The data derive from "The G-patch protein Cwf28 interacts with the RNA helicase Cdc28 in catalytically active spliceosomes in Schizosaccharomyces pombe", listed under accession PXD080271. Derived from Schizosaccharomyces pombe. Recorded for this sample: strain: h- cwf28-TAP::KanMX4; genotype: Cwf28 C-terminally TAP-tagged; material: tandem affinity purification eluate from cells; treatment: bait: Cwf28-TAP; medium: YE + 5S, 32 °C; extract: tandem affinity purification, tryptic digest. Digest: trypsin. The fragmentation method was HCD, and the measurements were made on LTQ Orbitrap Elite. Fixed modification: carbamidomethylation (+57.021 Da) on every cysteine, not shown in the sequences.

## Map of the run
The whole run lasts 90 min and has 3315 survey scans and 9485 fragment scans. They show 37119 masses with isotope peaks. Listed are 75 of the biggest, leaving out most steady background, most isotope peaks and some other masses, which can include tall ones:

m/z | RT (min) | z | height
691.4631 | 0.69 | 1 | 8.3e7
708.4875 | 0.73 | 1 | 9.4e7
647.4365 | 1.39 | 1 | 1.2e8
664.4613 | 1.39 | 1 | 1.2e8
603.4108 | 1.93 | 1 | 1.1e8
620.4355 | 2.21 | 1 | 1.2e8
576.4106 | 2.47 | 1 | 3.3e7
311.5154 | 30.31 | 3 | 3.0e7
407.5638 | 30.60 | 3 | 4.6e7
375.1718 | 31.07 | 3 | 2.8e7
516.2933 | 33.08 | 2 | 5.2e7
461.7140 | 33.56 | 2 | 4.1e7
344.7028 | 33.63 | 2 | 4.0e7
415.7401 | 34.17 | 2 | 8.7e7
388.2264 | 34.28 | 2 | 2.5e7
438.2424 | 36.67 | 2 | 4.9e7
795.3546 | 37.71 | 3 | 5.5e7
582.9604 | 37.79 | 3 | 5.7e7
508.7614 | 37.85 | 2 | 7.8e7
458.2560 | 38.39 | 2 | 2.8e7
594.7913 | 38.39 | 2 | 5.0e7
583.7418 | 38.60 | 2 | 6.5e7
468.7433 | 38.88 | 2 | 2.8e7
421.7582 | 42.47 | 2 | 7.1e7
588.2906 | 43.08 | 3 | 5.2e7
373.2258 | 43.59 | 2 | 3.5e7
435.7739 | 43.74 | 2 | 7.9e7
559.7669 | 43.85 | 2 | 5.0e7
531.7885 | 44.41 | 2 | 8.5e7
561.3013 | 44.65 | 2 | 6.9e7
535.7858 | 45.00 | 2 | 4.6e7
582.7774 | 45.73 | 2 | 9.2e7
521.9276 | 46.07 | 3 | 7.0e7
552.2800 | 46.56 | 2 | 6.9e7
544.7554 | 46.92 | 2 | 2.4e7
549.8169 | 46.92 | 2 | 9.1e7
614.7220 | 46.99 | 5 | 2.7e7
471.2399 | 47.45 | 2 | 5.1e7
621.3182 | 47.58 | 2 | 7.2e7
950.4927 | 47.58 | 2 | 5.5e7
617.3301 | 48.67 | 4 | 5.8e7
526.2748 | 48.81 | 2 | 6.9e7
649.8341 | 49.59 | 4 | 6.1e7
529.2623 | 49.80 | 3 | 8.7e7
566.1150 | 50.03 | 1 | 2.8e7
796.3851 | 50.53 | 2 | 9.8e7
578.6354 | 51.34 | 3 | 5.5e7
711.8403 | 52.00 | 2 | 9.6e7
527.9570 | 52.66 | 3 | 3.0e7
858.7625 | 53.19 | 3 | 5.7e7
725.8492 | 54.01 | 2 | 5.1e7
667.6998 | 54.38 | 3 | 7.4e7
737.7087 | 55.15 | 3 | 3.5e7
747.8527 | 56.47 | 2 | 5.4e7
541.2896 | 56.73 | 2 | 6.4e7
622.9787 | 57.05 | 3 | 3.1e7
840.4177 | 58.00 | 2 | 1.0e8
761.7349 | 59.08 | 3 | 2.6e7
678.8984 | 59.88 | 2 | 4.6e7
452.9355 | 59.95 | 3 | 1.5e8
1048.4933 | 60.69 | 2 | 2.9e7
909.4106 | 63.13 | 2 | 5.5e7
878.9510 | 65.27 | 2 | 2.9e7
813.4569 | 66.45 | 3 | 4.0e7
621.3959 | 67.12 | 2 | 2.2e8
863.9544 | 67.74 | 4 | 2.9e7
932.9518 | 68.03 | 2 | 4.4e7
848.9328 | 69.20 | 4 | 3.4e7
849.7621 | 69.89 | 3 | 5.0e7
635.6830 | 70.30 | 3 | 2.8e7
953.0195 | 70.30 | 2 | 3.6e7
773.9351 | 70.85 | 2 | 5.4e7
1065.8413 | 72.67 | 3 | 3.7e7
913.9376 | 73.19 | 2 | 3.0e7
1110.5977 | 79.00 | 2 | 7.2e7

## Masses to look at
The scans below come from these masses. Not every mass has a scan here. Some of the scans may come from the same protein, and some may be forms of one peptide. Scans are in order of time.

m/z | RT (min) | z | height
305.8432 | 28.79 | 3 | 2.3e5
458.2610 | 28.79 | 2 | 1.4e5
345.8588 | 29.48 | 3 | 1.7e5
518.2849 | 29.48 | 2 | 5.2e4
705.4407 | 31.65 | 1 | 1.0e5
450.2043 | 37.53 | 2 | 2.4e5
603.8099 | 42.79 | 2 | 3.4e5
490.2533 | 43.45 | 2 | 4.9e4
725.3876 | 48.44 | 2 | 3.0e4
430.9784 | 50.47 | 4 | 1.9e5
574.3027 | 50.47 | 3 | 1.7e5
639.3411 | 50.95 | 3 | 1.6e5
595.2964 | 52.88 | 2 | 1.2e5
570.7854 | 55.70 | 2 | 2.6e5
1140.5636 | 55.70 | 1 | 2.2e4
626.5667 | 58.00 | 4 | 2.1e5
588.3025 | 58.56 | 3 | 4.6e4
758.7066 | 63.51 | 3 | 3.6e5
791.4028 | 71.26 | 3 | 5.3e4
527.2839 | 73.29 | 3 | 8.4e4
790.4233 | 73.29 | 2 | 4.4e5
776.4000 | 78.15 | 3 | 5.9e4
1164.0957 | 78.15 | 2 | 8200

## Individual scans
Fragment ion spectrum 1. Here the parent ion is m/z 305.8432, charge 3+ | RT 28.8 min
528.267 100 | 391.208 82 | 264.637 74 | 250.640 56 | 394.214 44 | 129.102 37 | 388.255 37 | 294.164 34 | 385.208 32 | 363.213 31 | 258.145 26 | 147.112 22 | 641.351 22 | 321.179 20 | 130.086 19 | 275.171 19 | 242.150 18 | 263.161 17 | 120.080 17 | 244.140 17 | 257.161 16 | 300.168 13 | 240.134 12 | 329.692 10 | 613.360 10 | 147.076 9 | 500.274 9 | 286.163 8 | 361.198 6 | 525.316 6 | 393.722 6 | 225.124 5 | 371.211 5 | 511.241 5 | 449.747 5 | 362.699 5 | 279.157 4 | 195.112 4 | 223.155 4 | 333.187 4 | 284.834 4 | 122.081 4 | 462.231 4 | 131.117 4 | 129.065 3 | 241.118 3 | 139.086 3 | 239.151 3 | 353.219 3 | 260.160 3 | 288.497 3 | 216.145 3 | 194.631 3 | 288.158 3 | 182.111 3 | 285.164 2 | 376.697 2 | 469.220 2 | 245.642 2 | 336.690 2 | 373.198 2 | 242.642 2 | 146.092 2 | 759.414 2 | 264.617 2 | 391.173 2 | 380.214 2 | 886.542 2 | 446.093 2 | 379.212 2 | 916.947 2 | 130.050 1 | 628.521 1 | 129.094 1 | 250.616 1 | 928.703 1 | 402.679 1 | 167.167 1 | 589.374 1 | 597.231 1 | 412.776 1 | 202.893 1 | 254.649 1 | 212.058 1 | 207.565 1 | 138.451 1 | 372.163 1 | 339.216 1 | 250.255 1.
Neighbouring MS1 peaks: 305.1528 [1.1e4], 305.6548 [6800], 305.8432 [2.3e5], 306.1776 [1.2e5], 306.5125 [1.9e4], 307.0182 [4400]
Peaks accounted for: 528.267 is b4; 391.208 is b3; 264.637 is b4^2+; 129.102 is y1-H2O; 388.255 is y3; 385.208 is b6^2+; 363.213 is a3; 258.145 is y2-NH3; 147.112 is y1; 641.351 is b5; 321.179 is b5^2+; 130.086 is y1-NH3; 275.171 is y2; 242.150 is int(IQ); 263.161 is y4^2+; 120.080 is F immonium; 244.140 is b2; 257.161 is y2-H2O; 300.168 is parent-NH3^3+; 613.360 is a5; 500.274 is a4; 525.316 is y4; 511.241 is b4-NH3; 216.145 is a2; 194.631 is y3^2+; 376.697 is b6-NH3^2+; 373.198 is b3-H2O; 759.414 is y6; 380.214 is y6^2+; 254.649 is y4-NH3^2+; 372.163 is int(SFH)
Peptide call: RSFHIQK
Confidence: confident
Protein: Large ribosomal subunit protein eL37B (rpl3702, P05733) (or a close relative)

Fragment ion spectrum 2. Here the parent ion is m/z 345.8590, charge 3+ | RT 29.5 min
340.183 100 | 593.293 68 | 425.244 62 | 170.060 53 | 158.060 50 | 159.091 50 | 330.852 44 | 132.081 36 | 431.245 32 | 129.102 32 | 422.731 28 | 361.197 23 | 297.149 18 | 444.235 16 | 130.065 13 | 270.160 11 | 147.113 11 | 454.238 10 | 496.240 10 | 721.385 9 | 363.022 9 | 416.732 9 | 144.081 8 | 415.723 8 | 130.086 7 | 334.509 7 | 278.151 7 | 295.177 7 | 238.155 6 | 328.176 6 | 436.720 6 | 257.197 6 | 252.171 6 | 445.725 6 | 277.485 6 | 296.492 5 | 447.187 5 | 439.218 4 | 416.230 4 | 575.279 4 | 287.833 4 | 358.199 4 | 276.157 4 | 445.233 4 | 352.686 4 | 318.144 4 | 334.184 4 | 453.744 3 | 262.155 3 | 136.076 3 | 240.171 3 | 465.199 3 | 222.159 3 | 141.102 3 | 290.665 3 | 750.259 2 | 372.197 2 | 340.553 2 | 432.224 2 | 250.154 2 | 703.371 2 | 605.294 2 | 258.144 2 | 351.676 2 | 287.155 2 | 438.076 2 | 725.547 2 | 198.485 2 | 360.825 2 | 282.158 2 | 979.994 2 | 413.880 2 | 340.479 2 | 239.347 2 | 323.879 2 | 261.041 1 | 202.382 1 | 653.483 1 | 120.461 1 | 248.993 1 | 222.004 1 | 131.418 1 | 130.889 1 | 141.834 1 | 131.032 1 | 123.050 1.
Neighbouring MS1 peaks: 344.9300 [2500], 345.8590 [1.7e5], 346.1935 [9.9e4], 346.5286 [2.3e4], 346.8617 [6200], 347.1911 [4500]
Peaks accounted for: 340.183 is parent-NH3^3+; 593.293 is y5; 425.244 is y7^2+; 159.091 is W immonium; 129.102 is y1-H2O; 361.197 is y6^2+; 297.149 is y5^2+; 147.113 is y1; 496.240 is y4; 721.385 is y6; 416.732 is y7-NH3^2+; 130.086 is y1-NH3; 436.720 is b7-NH3^2+; 257.197 is int(KK); 447.187 is int(PGYE); 439.218 is y3; 575.279 is y5-H2O; 276.157 is y2; 445.233 is b7^2+; 352.686 is y6-NH3^2+; 318.144 is int(PGY); 262.155 is b4-NH3^2+; 136.076 is Y immonium; 290.665 is b5-NH3^2+; 372.197 is b6-NH3^2+; 703.371 is y6-H2O; 258.144 is y2-H2O
Peptide call: WKKPGYEK
Confidence: confident
Protein: Pre-mRNA-splicing factor cwf14 (cwf14, O74772)

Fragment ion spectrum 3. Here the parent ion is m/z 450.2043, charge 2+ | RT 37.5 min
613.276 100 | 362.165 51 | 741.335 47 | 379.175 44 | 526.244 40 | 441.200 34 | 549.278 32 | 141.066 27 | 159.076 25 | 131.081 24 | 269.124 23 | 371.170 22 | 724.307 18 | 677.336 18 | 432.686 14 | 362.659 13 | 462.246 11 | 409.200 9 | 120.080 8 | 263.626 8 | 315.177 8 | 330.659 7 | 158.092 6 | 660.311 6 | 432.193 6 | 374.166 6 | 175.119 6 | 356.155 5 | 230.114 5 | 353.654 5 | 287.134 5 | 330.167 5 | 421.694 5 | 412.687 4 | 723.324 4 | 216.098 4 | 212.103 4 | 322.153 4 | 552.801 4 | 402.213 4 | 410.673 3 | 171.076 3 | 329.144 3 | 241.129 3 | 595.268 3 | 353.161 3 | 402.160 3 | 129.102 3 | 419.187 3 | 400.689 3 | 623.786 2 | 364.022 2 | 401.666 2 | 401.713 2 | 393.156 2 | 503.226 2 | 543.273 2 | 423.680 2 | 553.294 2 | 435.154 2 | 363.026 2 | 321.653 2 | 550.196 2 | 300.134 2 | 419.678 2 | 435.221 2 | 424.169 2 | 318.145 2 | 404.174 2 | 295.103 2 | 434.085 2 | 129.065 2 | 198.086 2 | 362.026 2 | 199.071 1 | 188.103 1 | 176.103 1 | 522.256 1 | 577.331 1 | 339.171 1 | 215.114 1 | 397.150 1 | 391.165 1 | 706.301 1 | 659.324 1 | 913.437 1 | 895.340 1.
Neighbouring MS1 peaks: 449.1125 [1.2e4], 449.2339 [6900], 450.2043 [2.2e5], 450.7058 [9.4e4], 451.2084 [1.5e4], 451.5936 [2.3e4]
Peaks accounted for: 613.276 is y5; 362.165 is y6-H2O^2+; 741.335 is y6; 379.175 is y3; 526.244 is y4; 441.200 is parent-H2O^2+; 549.278 is y5-CH4SO; 141.066 is b2-H2O; 159.076 is b2; 131.081 is a2; 269.124 is b3-H2O; 371.170 is y6^2+; 724.307 is y6-NH3; 677.336 is y6-CH4SO; 362.659 is y6-NH3^2+; 462.246 is y4-CH4SO; 120.080 is F immonium; 263.626 is y4^2+; 315.177 is y3-CH4SO; 158.092 is y1-NH3; 374.166 is b4; 175.119 is y1; 356.155 is b4-H2O; 230.114 is int(TQ); 287.134 is b3; 421.694 is y7^2+; 412.687 is y7-H2O^2+; 723.324 is y6-H2O; 216.098 is int(QS); 212.103 is int(TQ-H2O); 322.153 is y2; 595.268 is y5-H2O; 503.226 is b5-H2O; 198.086 is int(QS-H2O); 188.103 is int(QS-CO); 339.171 is y6-CH4SO^2+
Peptide call: GTQSFGM(ox)R
Confidence: confident
Protein: Large ribosomal subunit protein eL37B (rpl3702, P05733) (or a close relative)

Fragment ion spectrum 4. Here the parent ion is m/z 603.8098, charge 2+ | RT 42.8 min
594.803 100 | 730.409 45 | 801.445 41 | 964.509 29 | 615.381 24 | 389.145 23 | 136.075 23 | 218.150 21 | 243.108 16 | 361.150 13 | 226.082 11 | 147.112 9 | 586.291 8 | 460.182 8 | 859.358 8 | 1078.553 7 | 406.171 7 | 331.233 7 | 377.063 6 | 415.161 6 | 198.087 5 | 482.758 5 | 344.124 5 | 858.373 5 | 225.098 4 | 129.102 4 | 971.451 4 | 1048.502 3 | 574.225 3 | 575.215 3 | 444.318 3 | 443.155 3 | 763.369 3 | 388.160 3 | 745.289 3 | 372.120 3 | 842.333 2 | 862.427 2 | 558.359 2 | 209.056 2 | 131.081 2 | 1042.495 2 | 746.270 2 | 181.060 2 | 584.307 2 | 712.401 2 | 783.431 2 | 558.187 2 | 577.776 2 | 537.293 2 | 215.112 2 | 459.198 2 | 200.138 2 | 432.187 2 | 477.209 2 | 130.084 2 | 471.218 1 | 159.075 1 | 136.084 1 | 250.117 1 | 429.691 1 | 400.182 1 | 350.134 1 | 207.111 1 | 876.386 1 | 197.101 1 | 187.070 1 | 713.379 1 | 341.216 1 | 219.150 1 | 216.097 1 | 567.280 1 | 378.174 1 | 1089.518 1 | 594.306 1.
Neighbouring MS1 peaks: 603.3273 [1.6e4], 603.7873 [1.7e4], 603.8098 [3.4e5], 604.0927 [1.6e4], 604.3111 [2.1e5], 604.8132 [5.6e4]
Peaks accounted for: 594.803 is parent-H2O^2+; 730.409 is y7; 801.445 is y8; 964.509 is y9; 615.381 is y6; 389.145 is b3-NH3; 136.075 is Y immonium; 218.150 is y2; 243.108 is b2; 226.082 is b2-NH3; 147.112 is y1; 460.182 is b4-NH3; 859.358 is b8-NH3; 1078.553 is y10; 406.171 is b3; 331.233 is y3; 482.758 is y9^2+; 858.373 is b8-H2O; 225.098 is b2-H2O; 129.102 is y1-H2O; 971.451 is b9-H2O; 574.225 is b5-H2O; 575.215 is b5-NH3; 444.318 is y4; 388.160 is b3-H2O; 745.289 is b7-H2O; 558.359 is y5; 1042.495 is b10-H2O; 746.270 is b7-NH3; 712.401 is y7-H2O; 783.431 is y8-H2O; 215.112 is a2; 459.198 is b4-H2O; 200.138 is y2-H2O; 477.209 is b4; 130.084 is y1-NH3; 159.075 is int(AD-CO); 400.182 is int(DGNL); 350.134 is int(YAD); 876.386 is b8; 187.070 is int(AD); 713.379 is y7-NH3; 341.216 is int(NLI); 378.174 is a3
Peptide call: QNYADGNLIAK
Confidence: confident
Protein: Pre-mRNA-splicing factor cwf14 (cwf14, O74772)

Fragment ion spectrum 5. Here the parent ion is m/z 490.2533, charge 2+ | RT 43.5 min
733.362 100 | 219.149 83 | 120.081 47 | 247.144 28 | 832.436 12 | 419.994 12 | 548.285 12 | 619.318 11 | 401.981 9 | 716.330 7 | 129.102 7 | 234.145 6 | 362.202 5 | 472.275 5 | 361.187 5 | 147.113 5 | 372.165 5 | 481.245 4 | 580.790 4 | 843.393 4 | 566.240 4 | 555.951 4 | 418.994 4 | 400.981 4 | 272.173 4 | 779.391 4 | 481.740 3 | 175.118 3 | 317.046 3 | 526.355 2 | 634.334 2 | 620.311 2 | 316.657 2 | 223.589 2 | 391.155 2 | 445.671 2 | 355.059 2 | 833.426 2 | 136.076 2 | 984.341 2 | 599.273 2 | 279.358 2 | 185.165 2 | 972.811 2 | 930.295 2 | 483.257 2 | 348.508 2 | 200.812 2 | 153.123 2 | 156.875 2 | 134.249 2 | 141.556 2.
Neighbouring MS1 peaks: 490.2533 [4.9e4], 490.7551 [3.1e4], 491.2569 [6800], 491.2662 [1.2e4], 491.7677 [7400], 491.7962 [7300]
Peaks accounted for: 733.362 is y6; 219.149 is a2; 120.081 is F immonium; 247.144 is b2; 832.436 is y7; 548.285 is y4; 619.318 is y5; 716.330 is y6-NH3; 129.102 is y1-H2O; 234.145 is y2; 362.202 is y3; 361.187 is b3; 147.113 is y1; 372.165 is int(NAW); 481.245 is parent-H2O^2+; 481.740 is parent-NH3^2+
Peptide call: FVNAWQSK
Confidence: confident
Protein: Ferrochelatase, mitochondrial (hem15, O59786)

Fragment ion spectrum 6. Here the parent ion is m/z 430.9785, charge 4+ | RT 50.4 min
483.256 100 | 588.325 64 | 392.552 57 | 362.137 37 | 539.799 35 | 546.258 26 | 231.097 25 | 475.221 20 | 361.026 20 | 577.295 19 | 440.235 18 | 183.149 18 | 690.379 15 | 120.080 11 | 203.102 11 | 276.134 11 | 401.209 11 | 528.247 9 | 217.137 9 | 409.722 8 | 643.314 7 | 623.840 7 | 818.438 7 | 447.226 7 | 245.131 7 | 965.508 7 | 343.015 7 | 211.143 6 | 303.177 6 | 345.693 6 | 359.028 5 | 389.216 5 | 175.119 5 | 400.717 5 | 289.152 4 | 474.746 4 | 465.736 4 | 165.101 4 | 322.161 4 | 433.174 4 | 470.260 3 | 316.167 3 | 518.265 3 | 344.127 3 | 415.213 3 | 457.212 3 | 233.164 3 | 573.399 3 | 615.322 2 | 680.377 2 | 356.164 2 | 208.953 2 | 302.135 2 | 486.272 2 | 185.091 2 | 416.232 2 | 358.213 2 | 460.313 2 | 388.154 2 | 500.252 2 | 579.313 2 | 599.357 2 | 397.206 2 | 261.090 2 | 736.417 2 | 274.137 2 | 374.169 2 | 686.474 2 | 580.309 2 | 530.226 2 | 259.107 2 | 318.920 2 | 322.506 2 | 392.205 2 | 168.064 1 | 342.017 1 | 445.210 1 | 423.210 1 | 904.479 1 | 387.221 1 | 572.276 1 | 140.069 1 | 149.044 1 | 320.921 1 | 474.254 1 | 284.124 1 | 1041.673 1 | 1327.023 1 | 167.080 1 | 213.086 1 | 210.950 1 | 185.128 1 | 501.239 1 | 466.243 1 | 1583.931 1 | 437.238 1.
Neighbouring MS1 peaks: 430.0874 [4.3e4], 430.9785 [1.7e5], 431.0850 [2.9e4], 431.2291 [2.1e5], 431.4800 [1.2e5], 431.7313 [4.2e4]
Peaks accounted for: 483.256 is y7^2+; 588.325 is y9^2+; 392.552 is y9^3+; 362.137 is b3; 539.799 is y8^2+; 546.258 is b5; 231.097 is b2; 475.221 is b4; 577.295 is y4; 440.235 is y3; 183.149 is int(PI-CO); 690.379 is y5; 120.080 is F immonium; 203.102 is a2; 276.134 is int(FQ); 401.209 is y6-NH3^2+; 528.247 is b5-H2O; 217.137 is int(ML-CO); 409.722 is y6^2+; 643.314 is b6; 623.840 is y10^2+; 818.438 is y6; 447.226 is a4; 245.131 is int(ML); 965.508 is y7; 211.143 is int(PI); 303.177 is y2; 345.693 is y5^2+; 389.216 is int(IFQ); 175.119 is y1; 289.152 is y4^2+; 474.746 is y7-NH3^2+; 316.167 is int(MLA); 518.265 is a5; 344.127 is b3-H2O; 457.212 is b4-H2O; 486.272 is int(PIFQ); 416.232 is y10^3+; 358.213 is int(PIF); 599.357 is int(PIFQL); 261.090 is int(EM); 736.417 is int(PIFQLH); 322.506 is y7^3+; 445.210 is int(EMLA); 423.210 is y3-NH3; 213.086 is b2-H2O; 185.128 is int(LA)
Peptide call: TEMLAPIFQLHHQR
Confidence: confident
Protein: Pre-mRNA-splicing factor cwf14 (cwf14, O74772)

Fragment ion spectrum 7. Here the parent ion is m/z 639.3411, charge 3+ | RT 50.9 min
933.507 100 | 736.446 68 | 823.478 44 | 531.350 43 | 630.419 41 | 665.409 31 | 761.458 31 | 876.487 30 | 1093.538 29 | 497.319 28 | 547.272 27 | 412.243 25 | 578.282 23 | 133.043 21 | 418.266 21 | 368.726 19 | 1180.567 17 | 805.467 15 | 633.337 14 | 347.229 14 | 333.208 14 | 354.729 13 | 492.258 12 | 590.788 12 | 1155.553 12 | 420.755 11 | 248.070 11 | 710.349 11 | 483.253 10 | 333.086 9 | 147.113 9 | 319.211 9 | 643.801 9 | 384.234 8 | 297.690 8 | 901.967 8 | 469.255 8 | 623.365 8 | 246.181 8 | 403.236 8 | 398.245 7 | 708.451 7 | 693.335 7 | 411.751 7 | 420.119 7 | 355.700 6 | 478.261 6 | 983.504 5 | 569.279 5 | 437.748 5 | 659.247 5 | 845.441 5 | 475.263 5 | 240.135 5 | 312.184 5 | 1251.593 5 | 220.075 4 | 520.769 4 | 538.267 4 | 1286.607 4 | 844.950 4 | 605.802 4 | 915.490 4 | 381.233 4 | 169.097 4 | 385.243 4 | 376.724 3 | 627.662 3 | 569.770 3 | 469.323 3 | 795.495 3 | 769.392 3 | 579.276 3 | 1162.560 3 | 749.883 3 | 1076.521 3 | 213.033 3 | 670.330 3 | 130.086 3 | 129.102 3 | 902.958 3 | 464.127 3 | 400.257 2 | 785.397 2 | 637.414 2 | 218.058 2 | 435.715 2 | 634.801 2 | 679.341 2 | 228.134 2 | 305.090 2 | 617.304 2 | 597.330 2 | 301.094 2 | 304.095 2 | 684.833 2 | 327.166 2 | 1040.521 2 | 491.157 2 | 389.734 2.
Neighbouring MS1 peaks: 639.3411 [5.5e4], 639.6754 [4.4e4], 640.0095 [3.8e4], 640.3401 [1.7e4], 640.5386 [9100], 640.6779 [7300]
Peaks accounted for: 933.507 is y9; 736.446 is b7; 823.478 is b8; 531.350 is y5; 630.419 is y6; 665.409 is b6; 761.458 is y7; 876.487 is y8; 1093.538 is y10; 497.319 is b4; 547.272 is y10^2+; 412.243 is b8^2+; 578.282 is b11^2+; 133.043 is C(cam) immonium; 418.266 is y4; 368.726 is b7^2+; 1180.567 is y11; 805.467 is b8-H2O; 633.337 is parent-H2O^3+; 347.229 is y3; 333.208 is b6^2+; 492.258 is b9^2+; 590.788 is y11^2+; 1155.553 is b11; 248.070 is int(SC); 710.349 is y14^2+; 483.253 is b9-H2O^2+; 333.086 is int(CGD); 147.113 is y1; 643.801 is b12^2+; 384.234 is b3; 297.690 is b5^2+; 901.967 is y17^2+; 246.181 is y2; 403.236 is b8-H2O^2+; 708.451 is a7; 693.335 is b13^2+; 420.119 is int(SCGD); 983.504 is b9; 569.279 is b11-H2O^2+; 240.135 is int(PAA); 220.075 is int(SC-CO); 520.769 is b10^2+; 538.267 is y10-H2O^2+; 1286.607 is b12; 844.950 is y16^2+; 915.490 is y9-H2O; 381.233 is y7^2+; 169.097 is int(PA); 385.243 is int(VLAT); 569.770 is b11-NH3^2+; 469.323 is a4; 1162.560 is y11-H2O; 749.883 is b14^2+; 130.086 is y1-NH3; 129.102 is y1-H2O; 464.127 is int(CGDM); 400.257 is y4-H2O; 785.397 is b15^2+; 637.414 is a6; 218.058 is int(CG); 634.801 is b12-H2O^2+; 228.134 is b2; 305.090 is int(SCG); 617.304 is y12-H2O^2+; 304.095 is int(GDM); 327.166 is int(PAAS); 1040.521 is b10
Peptide call: LNRLPAASCGDMVLATVK
Confidence: confident
Protein: Large ribosomal subunit protein uL14A (rpl2301, P0CT60)

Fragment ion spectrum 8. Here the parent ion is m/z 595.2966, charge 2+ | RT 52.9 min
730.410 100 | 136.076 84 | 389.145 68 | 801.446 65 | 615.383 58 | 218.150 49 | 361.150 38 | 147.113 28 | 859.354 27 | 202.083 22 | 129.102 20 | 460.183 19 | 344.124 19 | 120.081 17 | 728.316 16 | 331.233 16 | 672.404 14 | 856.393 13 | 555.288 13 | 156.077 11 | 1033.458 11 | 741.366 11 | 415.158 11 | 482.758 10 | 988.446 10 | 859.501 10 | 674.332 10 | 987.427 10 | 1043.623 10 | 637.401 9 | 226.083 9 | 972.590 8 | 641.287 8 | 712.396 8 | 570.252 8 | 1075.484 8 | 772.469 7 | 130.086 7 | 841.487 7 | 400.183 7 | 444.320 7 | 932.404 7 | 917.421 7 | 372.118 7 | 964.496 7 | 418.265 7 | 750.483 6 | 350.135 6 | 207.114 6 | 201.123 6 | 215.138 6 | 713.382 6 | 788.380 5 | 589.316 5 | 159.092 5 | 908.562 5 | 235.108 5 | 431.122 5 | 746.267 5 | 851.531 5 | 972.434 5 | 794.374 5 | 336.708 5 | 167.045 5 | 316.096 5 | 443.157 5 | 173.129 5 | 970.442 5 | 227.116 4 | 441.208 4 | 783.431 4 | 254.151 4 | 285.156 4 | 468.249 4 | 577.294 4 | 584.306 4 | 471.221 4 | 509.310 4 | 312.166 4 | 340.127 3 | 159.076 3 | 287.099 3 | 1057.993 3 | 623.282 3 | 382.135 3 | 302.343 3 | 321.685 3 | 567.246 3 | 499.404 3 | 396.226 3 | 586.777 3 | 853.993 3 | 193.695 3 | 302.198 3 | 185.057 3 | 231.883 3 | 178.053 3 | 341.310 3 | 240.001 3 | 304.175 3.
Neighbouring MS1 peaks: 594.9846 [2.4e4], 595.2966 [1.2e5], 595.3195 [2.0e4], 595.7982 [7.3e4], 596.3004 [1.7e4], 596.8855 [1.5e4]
Against scan 4, this peptide measures about 17.03 Da lighter. Shared peaks include scan 4's y2, y3, y4, y6, y7, y8, y9 and y9^2+. Shifted by that mass: scan 4's b2 to 226.083, b3 to 389.145, b4 to 460.183, b8 to 859.354.
Peaks accounted for: 730.410 is y7; 136.076 is Y immonium; 389.145 is b3; 801.446 is y8; 615.383 is y6; 218.150 is y2; 361.150 is a3; 147.113 is y1; 859.354 is b8; 129.102 is y1-H2O; 460.183 is b4; 331.233 is y3; 482.758 is y9^2+; 226.083 is b2; 712.396 is y7-H2O; 130.086 is y1-NH3; 400.183 is int(DGNL); 444.320 is y4; 372.118 is b3-NH3; 964.496 is y9; 350.135 is int(YAD); 207.114 is int(YA-CO); 201.123 is y2-NH3; 713.382 is y7-NH3; 235.108 is int(YA); 746.267 is b7; 972.434 is b9; 443.157 is b4-NH3; 783.431 is y8-H2O; 285.156 is int(GNL); 287.099 is int(DGN); 586.777 is parent-NH3^2+
Peptide call: (pyro)-QNYADGNLIAK
Confidence: confident
Protein: Pre-mRNA-splicing factor cwf14 (cwf14, O74772)

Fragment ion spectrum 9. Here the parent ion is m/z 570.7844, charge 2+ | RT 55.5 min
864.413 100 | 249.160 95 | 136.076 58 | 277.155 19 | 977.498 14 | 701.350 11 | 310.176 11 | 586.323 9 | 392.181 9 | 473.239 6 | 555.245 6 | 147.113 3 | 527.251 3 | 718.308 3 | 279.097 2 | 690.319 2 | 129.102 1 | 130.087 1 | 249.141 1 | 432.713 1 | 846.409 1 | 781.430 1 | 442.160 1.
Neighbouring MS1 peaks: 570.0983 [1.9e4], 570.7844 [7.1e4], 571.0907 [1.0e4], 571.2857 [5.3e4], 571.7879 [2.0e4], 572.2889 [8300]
Peaks accounted for: 864.413 is y6; 249.160 is a2; 136.076 is Y immonium; 277.155 is b2; 977.498 is y7; 701.350 is y5; 310.176 is y2; 586.323 is y4; 392.181 is int(IYD); 473.239 is y3; 555.245 is b4; 147.113 is y1; 527.251 is a4; 279.097 is int(YD); 129.102 is y1-H2O; 130.087 is y1-NH3; 432.713 is y6^2+; 846.409 is y6-H2O
Peptide call: YIYDLYYK
Confidence: confident
Protein: Pre-mRNA-splicing factor cwf14 (cwf14, O74772)

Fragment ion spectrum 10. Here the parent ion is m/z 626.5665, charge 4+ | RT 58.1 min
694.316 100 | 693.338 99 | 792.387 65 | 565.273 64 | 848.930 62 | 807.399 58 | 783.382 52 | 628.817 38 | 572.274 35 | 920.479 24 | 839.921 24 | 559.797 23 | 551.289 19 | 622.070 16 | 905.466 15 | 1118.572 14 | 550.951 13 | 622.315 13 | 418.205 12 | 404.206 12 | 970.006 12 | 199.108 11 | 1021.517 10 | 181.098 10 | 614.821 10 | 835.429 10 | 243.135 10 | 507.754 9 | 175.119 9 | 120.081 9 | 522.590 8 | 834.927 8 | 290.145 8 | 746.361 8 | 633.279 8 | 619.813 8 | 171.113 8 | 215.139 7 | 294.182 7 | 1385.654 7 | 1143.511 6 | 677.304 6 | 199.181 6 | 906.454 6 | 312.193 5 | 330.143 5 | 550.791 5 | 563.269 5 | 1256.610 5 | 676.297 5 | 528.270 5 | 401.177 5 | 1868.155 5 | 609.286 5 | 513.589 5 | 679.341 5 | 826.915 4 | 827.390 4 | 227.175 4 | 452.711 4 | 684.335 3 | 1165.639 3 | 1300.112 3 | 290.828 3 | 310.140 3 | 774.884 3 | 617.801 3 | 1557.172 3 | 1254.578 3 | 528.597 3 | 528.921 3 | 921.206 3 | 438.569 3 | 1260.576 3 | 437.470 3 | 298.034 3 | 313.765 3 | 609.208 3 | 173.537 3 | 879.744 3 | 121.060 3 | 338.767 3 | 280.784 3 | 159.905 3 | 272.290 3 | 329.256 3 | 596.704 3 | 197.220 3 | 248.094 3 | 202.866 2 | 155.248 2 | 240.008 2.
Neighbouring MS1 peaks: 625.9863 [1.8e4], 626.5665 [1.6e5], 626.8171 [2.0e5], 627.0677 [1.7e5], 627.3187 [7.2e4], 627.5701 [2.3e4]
Peaks accounted for: 694.316 is y5; 693.338 is b12^2+; 792.387 is b14^2+; 565.273 is y4; 848.930 is b15^2+; 807.399 is y6; 783.382 is b14-H2O^2+; 628.817 is b11^2+; 572.274 is b10^2+; 920.479 is y7; 839.921 is b15-H2O^2+; 559.797 is y9^2+; 551.289 is y9-NH3^2+; 622.070 is parent-H2O^4+; 905.466 is b16^2+; 1118.572 is y9; 622.315 is parent-NH3^4+; 418.205 is y3; 404.206 is y6^2+; 970.006 is b17^2+; 199.108 is int(PT); 1021.517 is y8; 181.098 is int(PT-H2O); 243.135 is int(EI); 507.754 is b9^2+; 175.119 is y1; 120.081 is F immonium; 290.145 is y2; 619.813 is b11-H2O^2+; 171.113 is int(PT-CO); 215.139 is int(TL); 294.182 is int(PTL-H2O); 1385.654 is b12; 199.181 is int(LI-CO); 312.193 is int(PTL); 550.791 is y9-H2O^2+; 563.269 is b10-H2O^2+; 1256.610 is b11; 676.297 is y5-H2O; 401.177 is y3-NH3; 227.175 is int(LI); 684.335 is b12-H2O^2+; 310.140 is int(PPD); 528.597 is b14^3+
Peptide call: TKRPPDGFDEIEPTLIEFQDR
Confidence: confident
Protein: Pre-mRNA-splicing factor cwf14 (cwf14, O74772)

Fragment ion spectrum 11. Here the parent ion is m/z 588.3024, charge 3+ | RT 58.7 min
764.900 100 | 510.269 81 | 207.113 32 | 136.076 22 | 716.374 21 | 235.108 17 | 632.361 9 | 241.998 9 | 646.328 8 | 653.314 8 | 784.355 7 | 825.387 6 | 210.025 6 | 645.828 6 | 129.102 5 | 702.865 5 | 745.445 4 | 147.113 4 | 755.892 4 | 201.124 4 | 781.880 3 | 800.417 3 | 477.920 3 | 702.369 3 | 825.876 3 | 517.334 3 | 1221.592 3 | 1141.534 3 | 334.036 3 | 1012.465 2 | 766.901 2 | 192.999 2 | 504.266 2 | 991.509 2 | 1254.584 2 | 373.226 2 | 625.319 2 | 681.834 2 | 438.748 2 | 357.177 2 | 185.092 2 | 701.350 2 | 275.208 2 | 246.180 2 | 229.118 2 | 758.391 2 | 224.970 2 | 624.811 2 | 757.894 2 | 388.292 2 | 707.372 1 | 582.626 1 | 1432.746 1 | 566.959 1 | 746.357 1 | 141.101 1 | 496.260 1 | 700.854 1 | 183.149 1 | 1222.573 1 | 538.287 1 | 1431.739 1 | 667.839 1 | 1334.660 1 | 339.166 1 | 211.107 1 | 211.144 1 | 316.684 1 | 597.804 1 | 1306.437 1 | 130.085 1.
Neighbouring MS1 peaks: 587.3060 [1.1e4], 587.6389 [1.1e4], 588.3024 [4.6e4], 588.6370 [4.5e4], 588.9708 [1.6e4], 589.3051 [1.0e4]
Peaks accounted for: 764.900 is y13^2+; 510.269 is y13^3+; 207.113 is a2; 136.076 is Y immonium; 716.374 is y12^2+; 235.108 is b2; 632.361 is y5; 653.314 is int(PPLTED); 129.102 is y1-H2O; 745.445 is y6; 147.113 is y1; 755.892 is y13-H2O^2+; 201.124 is int(LD-CO); 800.417 is y14^2+; 477.920 is y12^3+; 517.334 is y4; 1221.592 is y10; 991.509 is y8; 373.226 is y6^2+; 438.748 is y7^2+; 275.208 is y2; 229.118 is int(LD); 388.292 is y3; 707.372 is y12-H2O^2+; 582.626 is parent-NH3^3+; 1432.746 is y12 isotope; 496.260 is y8^2+; 183.149 is int(PL-CO); 538.287 is int(PPLTE); 1431.739 is y12; 211.144 is int(PL); 316.684 is y5^2+; 130.085 is y1-NH3
Peptide call: YAPPLTEDMLDELKK
Confidence: confident
Protein: Ferrochelatase, mitochondrial (hem15, O59786)

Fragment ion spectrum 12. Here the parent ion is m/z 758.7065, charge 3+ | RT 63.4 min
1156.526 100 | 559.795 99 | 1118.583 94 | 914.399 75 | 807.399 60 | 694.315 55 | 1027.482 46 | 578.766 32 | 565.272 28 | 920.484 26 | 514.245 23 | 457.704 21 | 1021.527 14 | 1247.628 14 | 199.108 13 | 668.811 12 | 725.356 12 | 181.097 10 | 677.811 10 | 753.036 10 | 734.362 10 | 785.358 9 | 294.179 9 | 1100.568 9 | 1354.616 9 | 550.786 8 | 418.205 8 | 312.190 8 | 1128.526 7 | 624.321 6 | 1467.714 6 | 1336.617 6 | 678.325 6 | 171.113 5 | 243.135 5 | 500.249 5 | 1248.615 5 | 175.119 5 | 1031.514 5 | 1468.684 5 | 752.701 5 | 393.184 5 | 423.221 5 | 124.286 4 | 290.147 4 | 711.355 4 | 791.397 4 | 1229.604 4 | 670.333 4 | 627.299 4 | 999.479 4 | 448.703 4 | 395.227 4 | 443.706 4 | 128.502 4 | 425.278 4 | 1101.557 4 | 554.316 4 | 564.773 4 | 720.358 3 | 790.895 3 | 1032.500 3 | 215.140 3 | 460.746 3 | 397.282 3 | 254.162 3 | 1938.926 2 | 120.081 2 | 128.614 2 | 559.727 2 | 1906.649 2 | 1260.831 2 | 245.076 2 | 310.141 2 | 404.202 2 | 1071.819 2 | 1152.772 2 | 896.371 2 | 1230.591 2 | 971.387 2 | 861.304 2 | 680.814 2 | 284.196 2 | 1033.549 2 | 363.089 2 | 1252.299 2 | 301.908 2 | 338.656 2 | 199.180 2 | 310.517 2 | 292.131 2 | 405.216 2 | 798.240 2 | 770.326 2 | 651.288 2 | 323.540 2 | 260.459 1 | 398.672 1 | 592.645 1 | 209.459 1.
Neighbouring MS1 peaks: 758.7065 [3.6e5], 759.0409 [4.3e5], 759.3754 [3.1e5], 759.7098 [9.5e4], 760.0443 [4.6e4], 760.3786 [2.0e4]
Compared with scan 10, this peptide measures about 229.14 Da lighter. Shared peaks include that scan's y4, y5, y6, y6^2+, y7, y8, y9 and y9^2+. Moved by the same mass, divided by the ion's charge: scan 10's b9^2+ to 393.184 (b7^2+ here), b10^2+ to 457.704 (b8^2+ here), b11 to 1027.482 (b9 here), b11^2+ to 514.245 (b9^2+ here), b12 to 1156.526 (b10 here).
Peaks accounted for: 1156.526 is b10; 559.795 is y9^2+; 1118.583 is y9; 914.399 is b8; 807.399 is y6; 694.315 is y5; 1027.482 is b9; 578.766 is b10^2+; 565.272 is y4; 920.484 is y7; 514.245 is b9^2+; 457.704 is b8^2+; 1021.527 is y8; 1247.628 is y10; 199.108 is int(PT); 668.811 is b12-H2O^2+; 725.356 is b13-H2O^2+; 181.097 is int(PT-H2O); 677.811 is b12^2+; 753.036 is parent-NH3^3+; 734.362 is b13^2+; 785.358 is b7; 294.179 is int(PTL-H2O); 1100.568 is y9-H2O; 1354.616 is b12; 550.786 is y9-H2O^2+; 418.205 is y3; 312.190 is int(PTL); 1128.526 is a10; 624.321 is y10^2+; 1467.714 is b13; 1336.617 is b12-H2O; 171.113 is int(PT-CO); 243.135 is int(EI); 175.119 is y1; 752.701 is parent-H2O^3+; 393.184 is b7^2+; 290.147 is y2; 791.397 is b14^2+ isotope; 1229.604 is y10-H2O; 670.333 is b6; 627.299 is b11^2+; 448.703 is b8-H2O^2+; 425.278 is int(PTLI); 1101.557 is y9-NH3; 554.316 is int(PTLIE); 790.895 is b14^2+; 215.140 is int(TL); 460.746 is y7^2+; 254.162 is b2; 120.081 is F immonium; 245.076 is int(DE); 310.141 is int(PPD); 404.202 is y6^2+; 1230.591 is y10-NH3; 338.656 is y5-H2O^2+
Peptide call: RPPDGFDEIEPTLIEFQDR
Confidence: confident
Protein: Pre-mRNA-splicing factor cwf14 (cwf14, O74772)

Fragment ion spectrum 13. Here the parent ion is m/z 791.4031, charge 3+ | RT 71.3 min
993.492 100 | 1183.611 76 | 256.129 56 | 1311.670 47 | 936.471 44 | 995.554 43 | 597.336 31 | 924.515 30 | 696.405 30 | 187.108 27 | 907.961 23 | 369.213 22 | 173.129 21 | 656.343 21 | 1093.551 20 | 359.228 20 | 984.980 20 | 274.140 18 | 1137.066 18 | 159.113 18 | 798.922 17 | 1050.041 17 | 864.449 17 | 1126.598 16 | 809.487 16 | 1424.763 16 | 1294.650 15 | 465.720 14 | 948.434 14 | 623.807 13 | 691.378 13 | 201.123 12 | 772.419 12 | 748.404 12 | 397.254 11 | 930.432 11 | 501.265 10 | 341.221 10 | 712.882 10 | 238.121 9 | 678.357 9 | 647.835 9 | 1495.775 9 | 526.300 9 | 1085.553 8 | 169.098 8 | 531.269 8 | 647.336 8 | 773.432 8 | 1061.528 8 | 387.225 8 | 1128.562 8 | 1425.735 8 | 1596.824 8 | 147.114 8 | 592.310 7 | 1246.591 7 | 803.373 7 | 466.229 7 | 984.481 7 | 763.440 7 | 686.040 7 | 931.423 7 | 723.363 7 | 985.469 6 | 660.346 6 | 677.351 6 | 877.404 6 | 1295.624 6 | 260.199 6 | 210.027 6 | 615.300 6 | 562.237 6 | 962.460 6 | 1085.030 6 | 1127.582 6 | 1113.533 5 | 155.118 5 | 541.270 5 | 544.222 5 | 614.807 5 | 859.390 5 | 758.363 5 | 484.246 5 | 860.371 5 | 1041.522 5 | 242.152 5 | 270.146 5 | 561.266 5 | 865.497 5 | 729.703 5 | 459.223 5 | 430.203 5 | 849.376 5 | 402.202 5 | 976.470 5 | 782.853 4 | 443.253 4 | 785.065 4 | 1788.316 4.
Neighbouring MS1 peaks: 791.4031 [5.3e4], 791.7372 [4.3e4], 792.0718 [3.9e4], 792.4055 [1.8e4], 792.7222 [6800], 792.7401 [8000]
Peaks accounted for: 993.492 is y19^2+; 1183.611 is y11; 256.129 is b3-H2O; 1311.670 is y12; 936.471 is y18^2+; 995.554 is y9; 597.336 is y5; 924.515 is y8; 696.405 is y6; 187.108 is b2; 907.961 is y17^2+; 369.213 is b4-H2O; 173.129 is int(SI-CO); 656.343 is y12^2+; 1093.551 is y21^2+; 359.228 is a4; 984.980 is y19-NH3^2+; 274.140 is b3; 1137.066 is y22^2+; 159.113 is a2; 798.922 is y15^2+; 1050.041 is y20^2+; 864.449 is y16^2+; 1126.598 is y10; 809.487 is y7; 1424.763 is y13; 1294.650 is y12-NH3; 948.434 is b10; 201.123 is int(SI); 748.404 is y14^2+; 397.254 is y3; 930.432 is b10-H2O; 501.265 is b5; 712.882 is y13^2+; 647.835 is y12-NH3^2+; 1495.775 is y14; 526.300 is y4; 169.098 is b2-H2O; 647.336 is y12-H2O^2+; 1061.528 is b11; 387.225 is b4; 1128.562 is y22-NH3^2+; 1596.824 is y15; 147.114 is y1; 592.310 is y11^2+; 1246.591 is b13; 984.481 is y19-H2O^2+; 931.423 is b10-NH3; 877.404 is b9; 260.199 is y2; 1085.030 is y21-NH3^2+; 1113.533 is b22^2+; 541.270 is b6-NH3; 859.390 is b9-H2O; 758.363 is b8-H2O; 484.246 is b5-NH3; 860.371 is b9-NH3; 1041.522 is y20-NH3^2+; 242.152 is int(IQ); 402.202 is int(SSIN)
Peptide call: VSSINGSMTAIQGMADLVAEHLK
Confidence: confident
Protein: Ferrochelatase, mitochondrial (hem15, O59786)

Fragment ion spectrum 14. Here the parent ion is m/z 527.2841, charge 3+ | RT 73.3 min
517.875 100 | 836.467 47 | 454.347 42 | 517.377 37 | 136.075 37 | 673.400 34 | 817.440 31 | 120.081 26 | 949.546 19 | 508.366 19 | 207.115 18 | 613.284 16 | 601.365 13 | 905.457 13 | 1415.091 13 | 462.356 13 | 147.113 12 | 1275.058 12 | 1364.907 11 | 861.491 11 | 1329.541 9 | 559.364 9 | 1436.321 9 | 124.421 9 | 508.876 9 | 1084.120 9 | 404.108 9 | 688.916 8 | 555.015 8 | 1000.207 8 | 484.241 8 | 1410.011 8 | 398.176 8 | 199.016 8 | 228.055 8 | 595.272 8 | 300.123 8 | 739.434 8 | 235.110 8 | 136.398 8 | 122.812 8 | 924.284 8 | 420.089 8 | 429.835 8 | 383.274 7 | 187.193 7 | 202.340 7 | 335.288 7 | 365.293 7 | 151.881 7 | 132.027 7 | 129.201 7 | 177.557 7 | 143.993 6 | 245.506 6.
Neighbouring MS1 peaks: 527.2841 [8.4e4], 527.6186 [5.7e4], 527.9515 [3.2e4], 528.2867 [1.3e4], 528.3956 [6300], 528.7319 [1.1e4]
Peaks accounted for: 836.467 is y6; 136.075 is Y immonium; 673.400 is y5; 949.546 is y7; 613.284 is b6-H2O; 147.113 is y1; 559.364 is y4; 484.241 is b5-H2O
Peptide call: EAISTELYNWLLK
Confidence: fairly confident
Protein: Pre-mRNA-splicing factor cwf14 (cwf14, O74772)

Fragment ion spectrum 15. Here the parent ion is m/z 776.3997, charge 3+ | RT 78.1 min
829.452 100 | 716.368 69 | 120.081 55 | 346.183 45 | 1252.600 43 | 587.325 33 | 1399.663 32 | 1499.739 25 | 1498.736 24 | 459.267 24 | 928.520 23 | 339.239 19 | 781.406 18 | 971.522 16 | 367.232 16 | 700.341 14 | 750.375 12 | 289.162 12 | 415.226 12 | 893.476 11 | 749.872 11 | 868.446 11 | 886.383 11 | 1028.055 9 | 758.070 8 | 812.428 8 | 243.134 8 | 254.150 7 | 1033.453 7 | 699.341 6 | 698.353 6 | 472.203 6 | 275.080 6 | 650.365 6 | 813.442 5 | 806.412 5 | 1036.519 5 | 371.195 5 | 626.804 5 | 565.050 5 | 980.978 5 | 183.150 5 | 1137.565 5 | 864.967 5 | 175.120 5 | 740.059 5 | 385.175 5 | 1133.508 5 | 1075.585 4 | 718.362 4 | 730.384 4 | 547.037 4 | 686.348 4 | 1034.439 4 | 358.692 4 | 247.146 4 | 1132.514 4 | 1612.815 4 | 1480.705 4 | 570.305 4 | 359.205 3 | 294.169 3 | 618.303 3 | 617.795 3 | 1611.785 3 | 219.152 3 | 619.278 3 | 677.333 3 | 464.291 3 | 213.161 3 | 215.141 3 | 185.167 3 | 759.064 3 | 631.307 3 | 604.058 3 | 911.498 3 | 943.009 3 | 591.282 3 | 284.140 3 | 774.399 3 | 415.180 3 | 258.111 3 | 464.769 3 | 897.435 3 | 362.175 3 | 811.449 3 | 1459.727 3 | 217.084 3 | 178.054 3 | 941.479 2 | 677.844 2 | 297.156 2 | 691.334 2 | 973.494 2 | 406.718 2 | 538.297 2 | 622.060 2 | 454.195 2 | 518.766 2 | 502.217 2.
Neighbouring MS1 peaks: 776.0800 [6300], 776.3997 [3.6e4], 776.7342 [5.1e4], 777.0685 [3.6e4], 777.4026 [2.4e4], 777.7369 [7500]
Peaks accounted for: 829.452 is y7; 716.368 is y6; 120.081 is F immonium; 346.183 is y3; 1252.600 is b12; 587.325 is y5; 1399.663 is b13; 1499.739 is b14 isotope; 1498.736 is b14; 459.267 is y4; 928.520 is y8; 339.239 is a4; 781.406 is b7; 367.232 is b4; 289.162 is y2; 415.226 is y7^2+; 868.446 is b8; 812.428 is y7-NH3; 243.134 is int(IE); 254.150 is b3; 699.341 is y6-NH3; 698.353 is y6-H2O; 650.365 is b6; 1036.519 is b10; 371.195 is int(IEQ); 980.978 is y17^2+; 1137.565 is b11; 175.120 is y1; 1075.585 is y9; 730.384 is y13^2+; 358.692 is y6^2+; 247.146 is int(FV); 1480.705 is b14-H2O; 570.305 is y5-NH3; 294.169 is y5^2+; 464.291 is b5; 213.161 is int(VI); 215.141 is int(IE-CO); 185.167 is int(VI-CO); 631.307 is int(PATDFV); 911.498 is y8-NH3; 284.140 is int(PW); 415.180 is int(PWM); 258.111 is int(EQ); 464.769 is y8^2+; 811.449 is y7-H2O; 1459.727 is y13; 217.084 is int(TD); 406.718 is y7-NH3^2+; 538.297 is y9^2+
Peptide call: VGPLPWMSPATDFVIEQLGNR
Confidence: confident
Protein: Ferrochelatase, mitochondrial (hem15, O59786)

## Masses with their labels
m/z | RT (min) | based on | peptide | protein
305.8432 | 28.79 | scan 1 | RSFHIQK | rpl3702 (or a close relative)
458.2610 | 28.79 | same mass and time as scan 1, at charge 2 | RSFHIQK | rpl3702 (or a close relative)
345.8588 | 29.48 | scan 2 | WKKPGYEK | cwf14
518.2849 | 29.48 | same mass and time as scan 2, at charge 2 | WKKPGYEK | cwf14
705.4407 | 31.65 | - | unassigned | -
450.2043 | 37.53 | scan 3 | GTQSFGM(ox)R | rpl3702 (or a close relative)
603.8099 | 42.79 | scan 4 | QNYADGNLIAK | cwf14
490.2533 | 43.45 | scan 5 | FVNAWQSK | hem15
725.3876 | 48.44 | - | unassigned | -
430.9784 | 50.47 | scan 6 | TEMLAPIFQLHHQR | cwf14
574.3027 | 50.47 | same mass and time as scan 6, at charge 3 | TEMLAPIFQLHHQR | cwf14
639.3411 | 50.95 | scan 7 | LNRLPAASCGDMVLATVK | rpl2301
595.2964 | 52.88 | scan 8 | (pyro)-QNYADGNLIAK | cwf14
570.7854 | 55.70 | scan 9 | YIYDLYYK | cwf14
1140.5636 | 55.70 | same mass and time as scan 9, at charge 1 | YIYDLYYK | cwf14
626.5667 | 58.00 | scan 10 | TKRPPDGFDEIEPTLIEFQDR | cwf14
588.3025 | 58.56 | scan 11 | YAPPLTEDMLDELKK | hem15
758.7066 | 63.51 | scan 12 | RPPDGFDEIEPTLIEFQDR | cwf14
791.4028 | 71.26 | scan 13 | VSSINGSMTAIQGMADLVAEHLK | hem15
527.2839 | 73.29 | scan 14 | EAISTELYNWLLK | cwf14
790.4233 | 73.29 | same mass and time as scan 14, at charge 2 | EAISTELYNWLLK | cwf14
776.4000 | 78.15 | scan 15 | VGPLPWMSPATDFVIEQLGNR | hem15
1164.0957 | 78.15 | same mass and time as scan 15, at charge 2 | VGPLPWMSPATDFVIEQLGNR | hem15

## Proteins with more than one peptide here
- Scans 1 and 3: 2 peptides of Large ribosomal subunit protein eL37B (rpl3702, P05733). These scans cover residues 4-11 and 25-31 of its 91 residues. Each could also come from a close relative.
- Scans 2, 4, 6, 8, 9, 10, 12 and 14: 7 peptides of Pre-mRNA-splicing factor cwf14 (cwf14, O74772). These scans cover residues 9-29, 43-56, 59-66 and 68-99 of its 146 residues.
- Scans 5, 11, 13 and 15: 4 peptides of Ferrochelatase, mitochondrial (hem15, O59786). These scans cover residues 169-183, 301-329 and 370-392 of its 423 residues.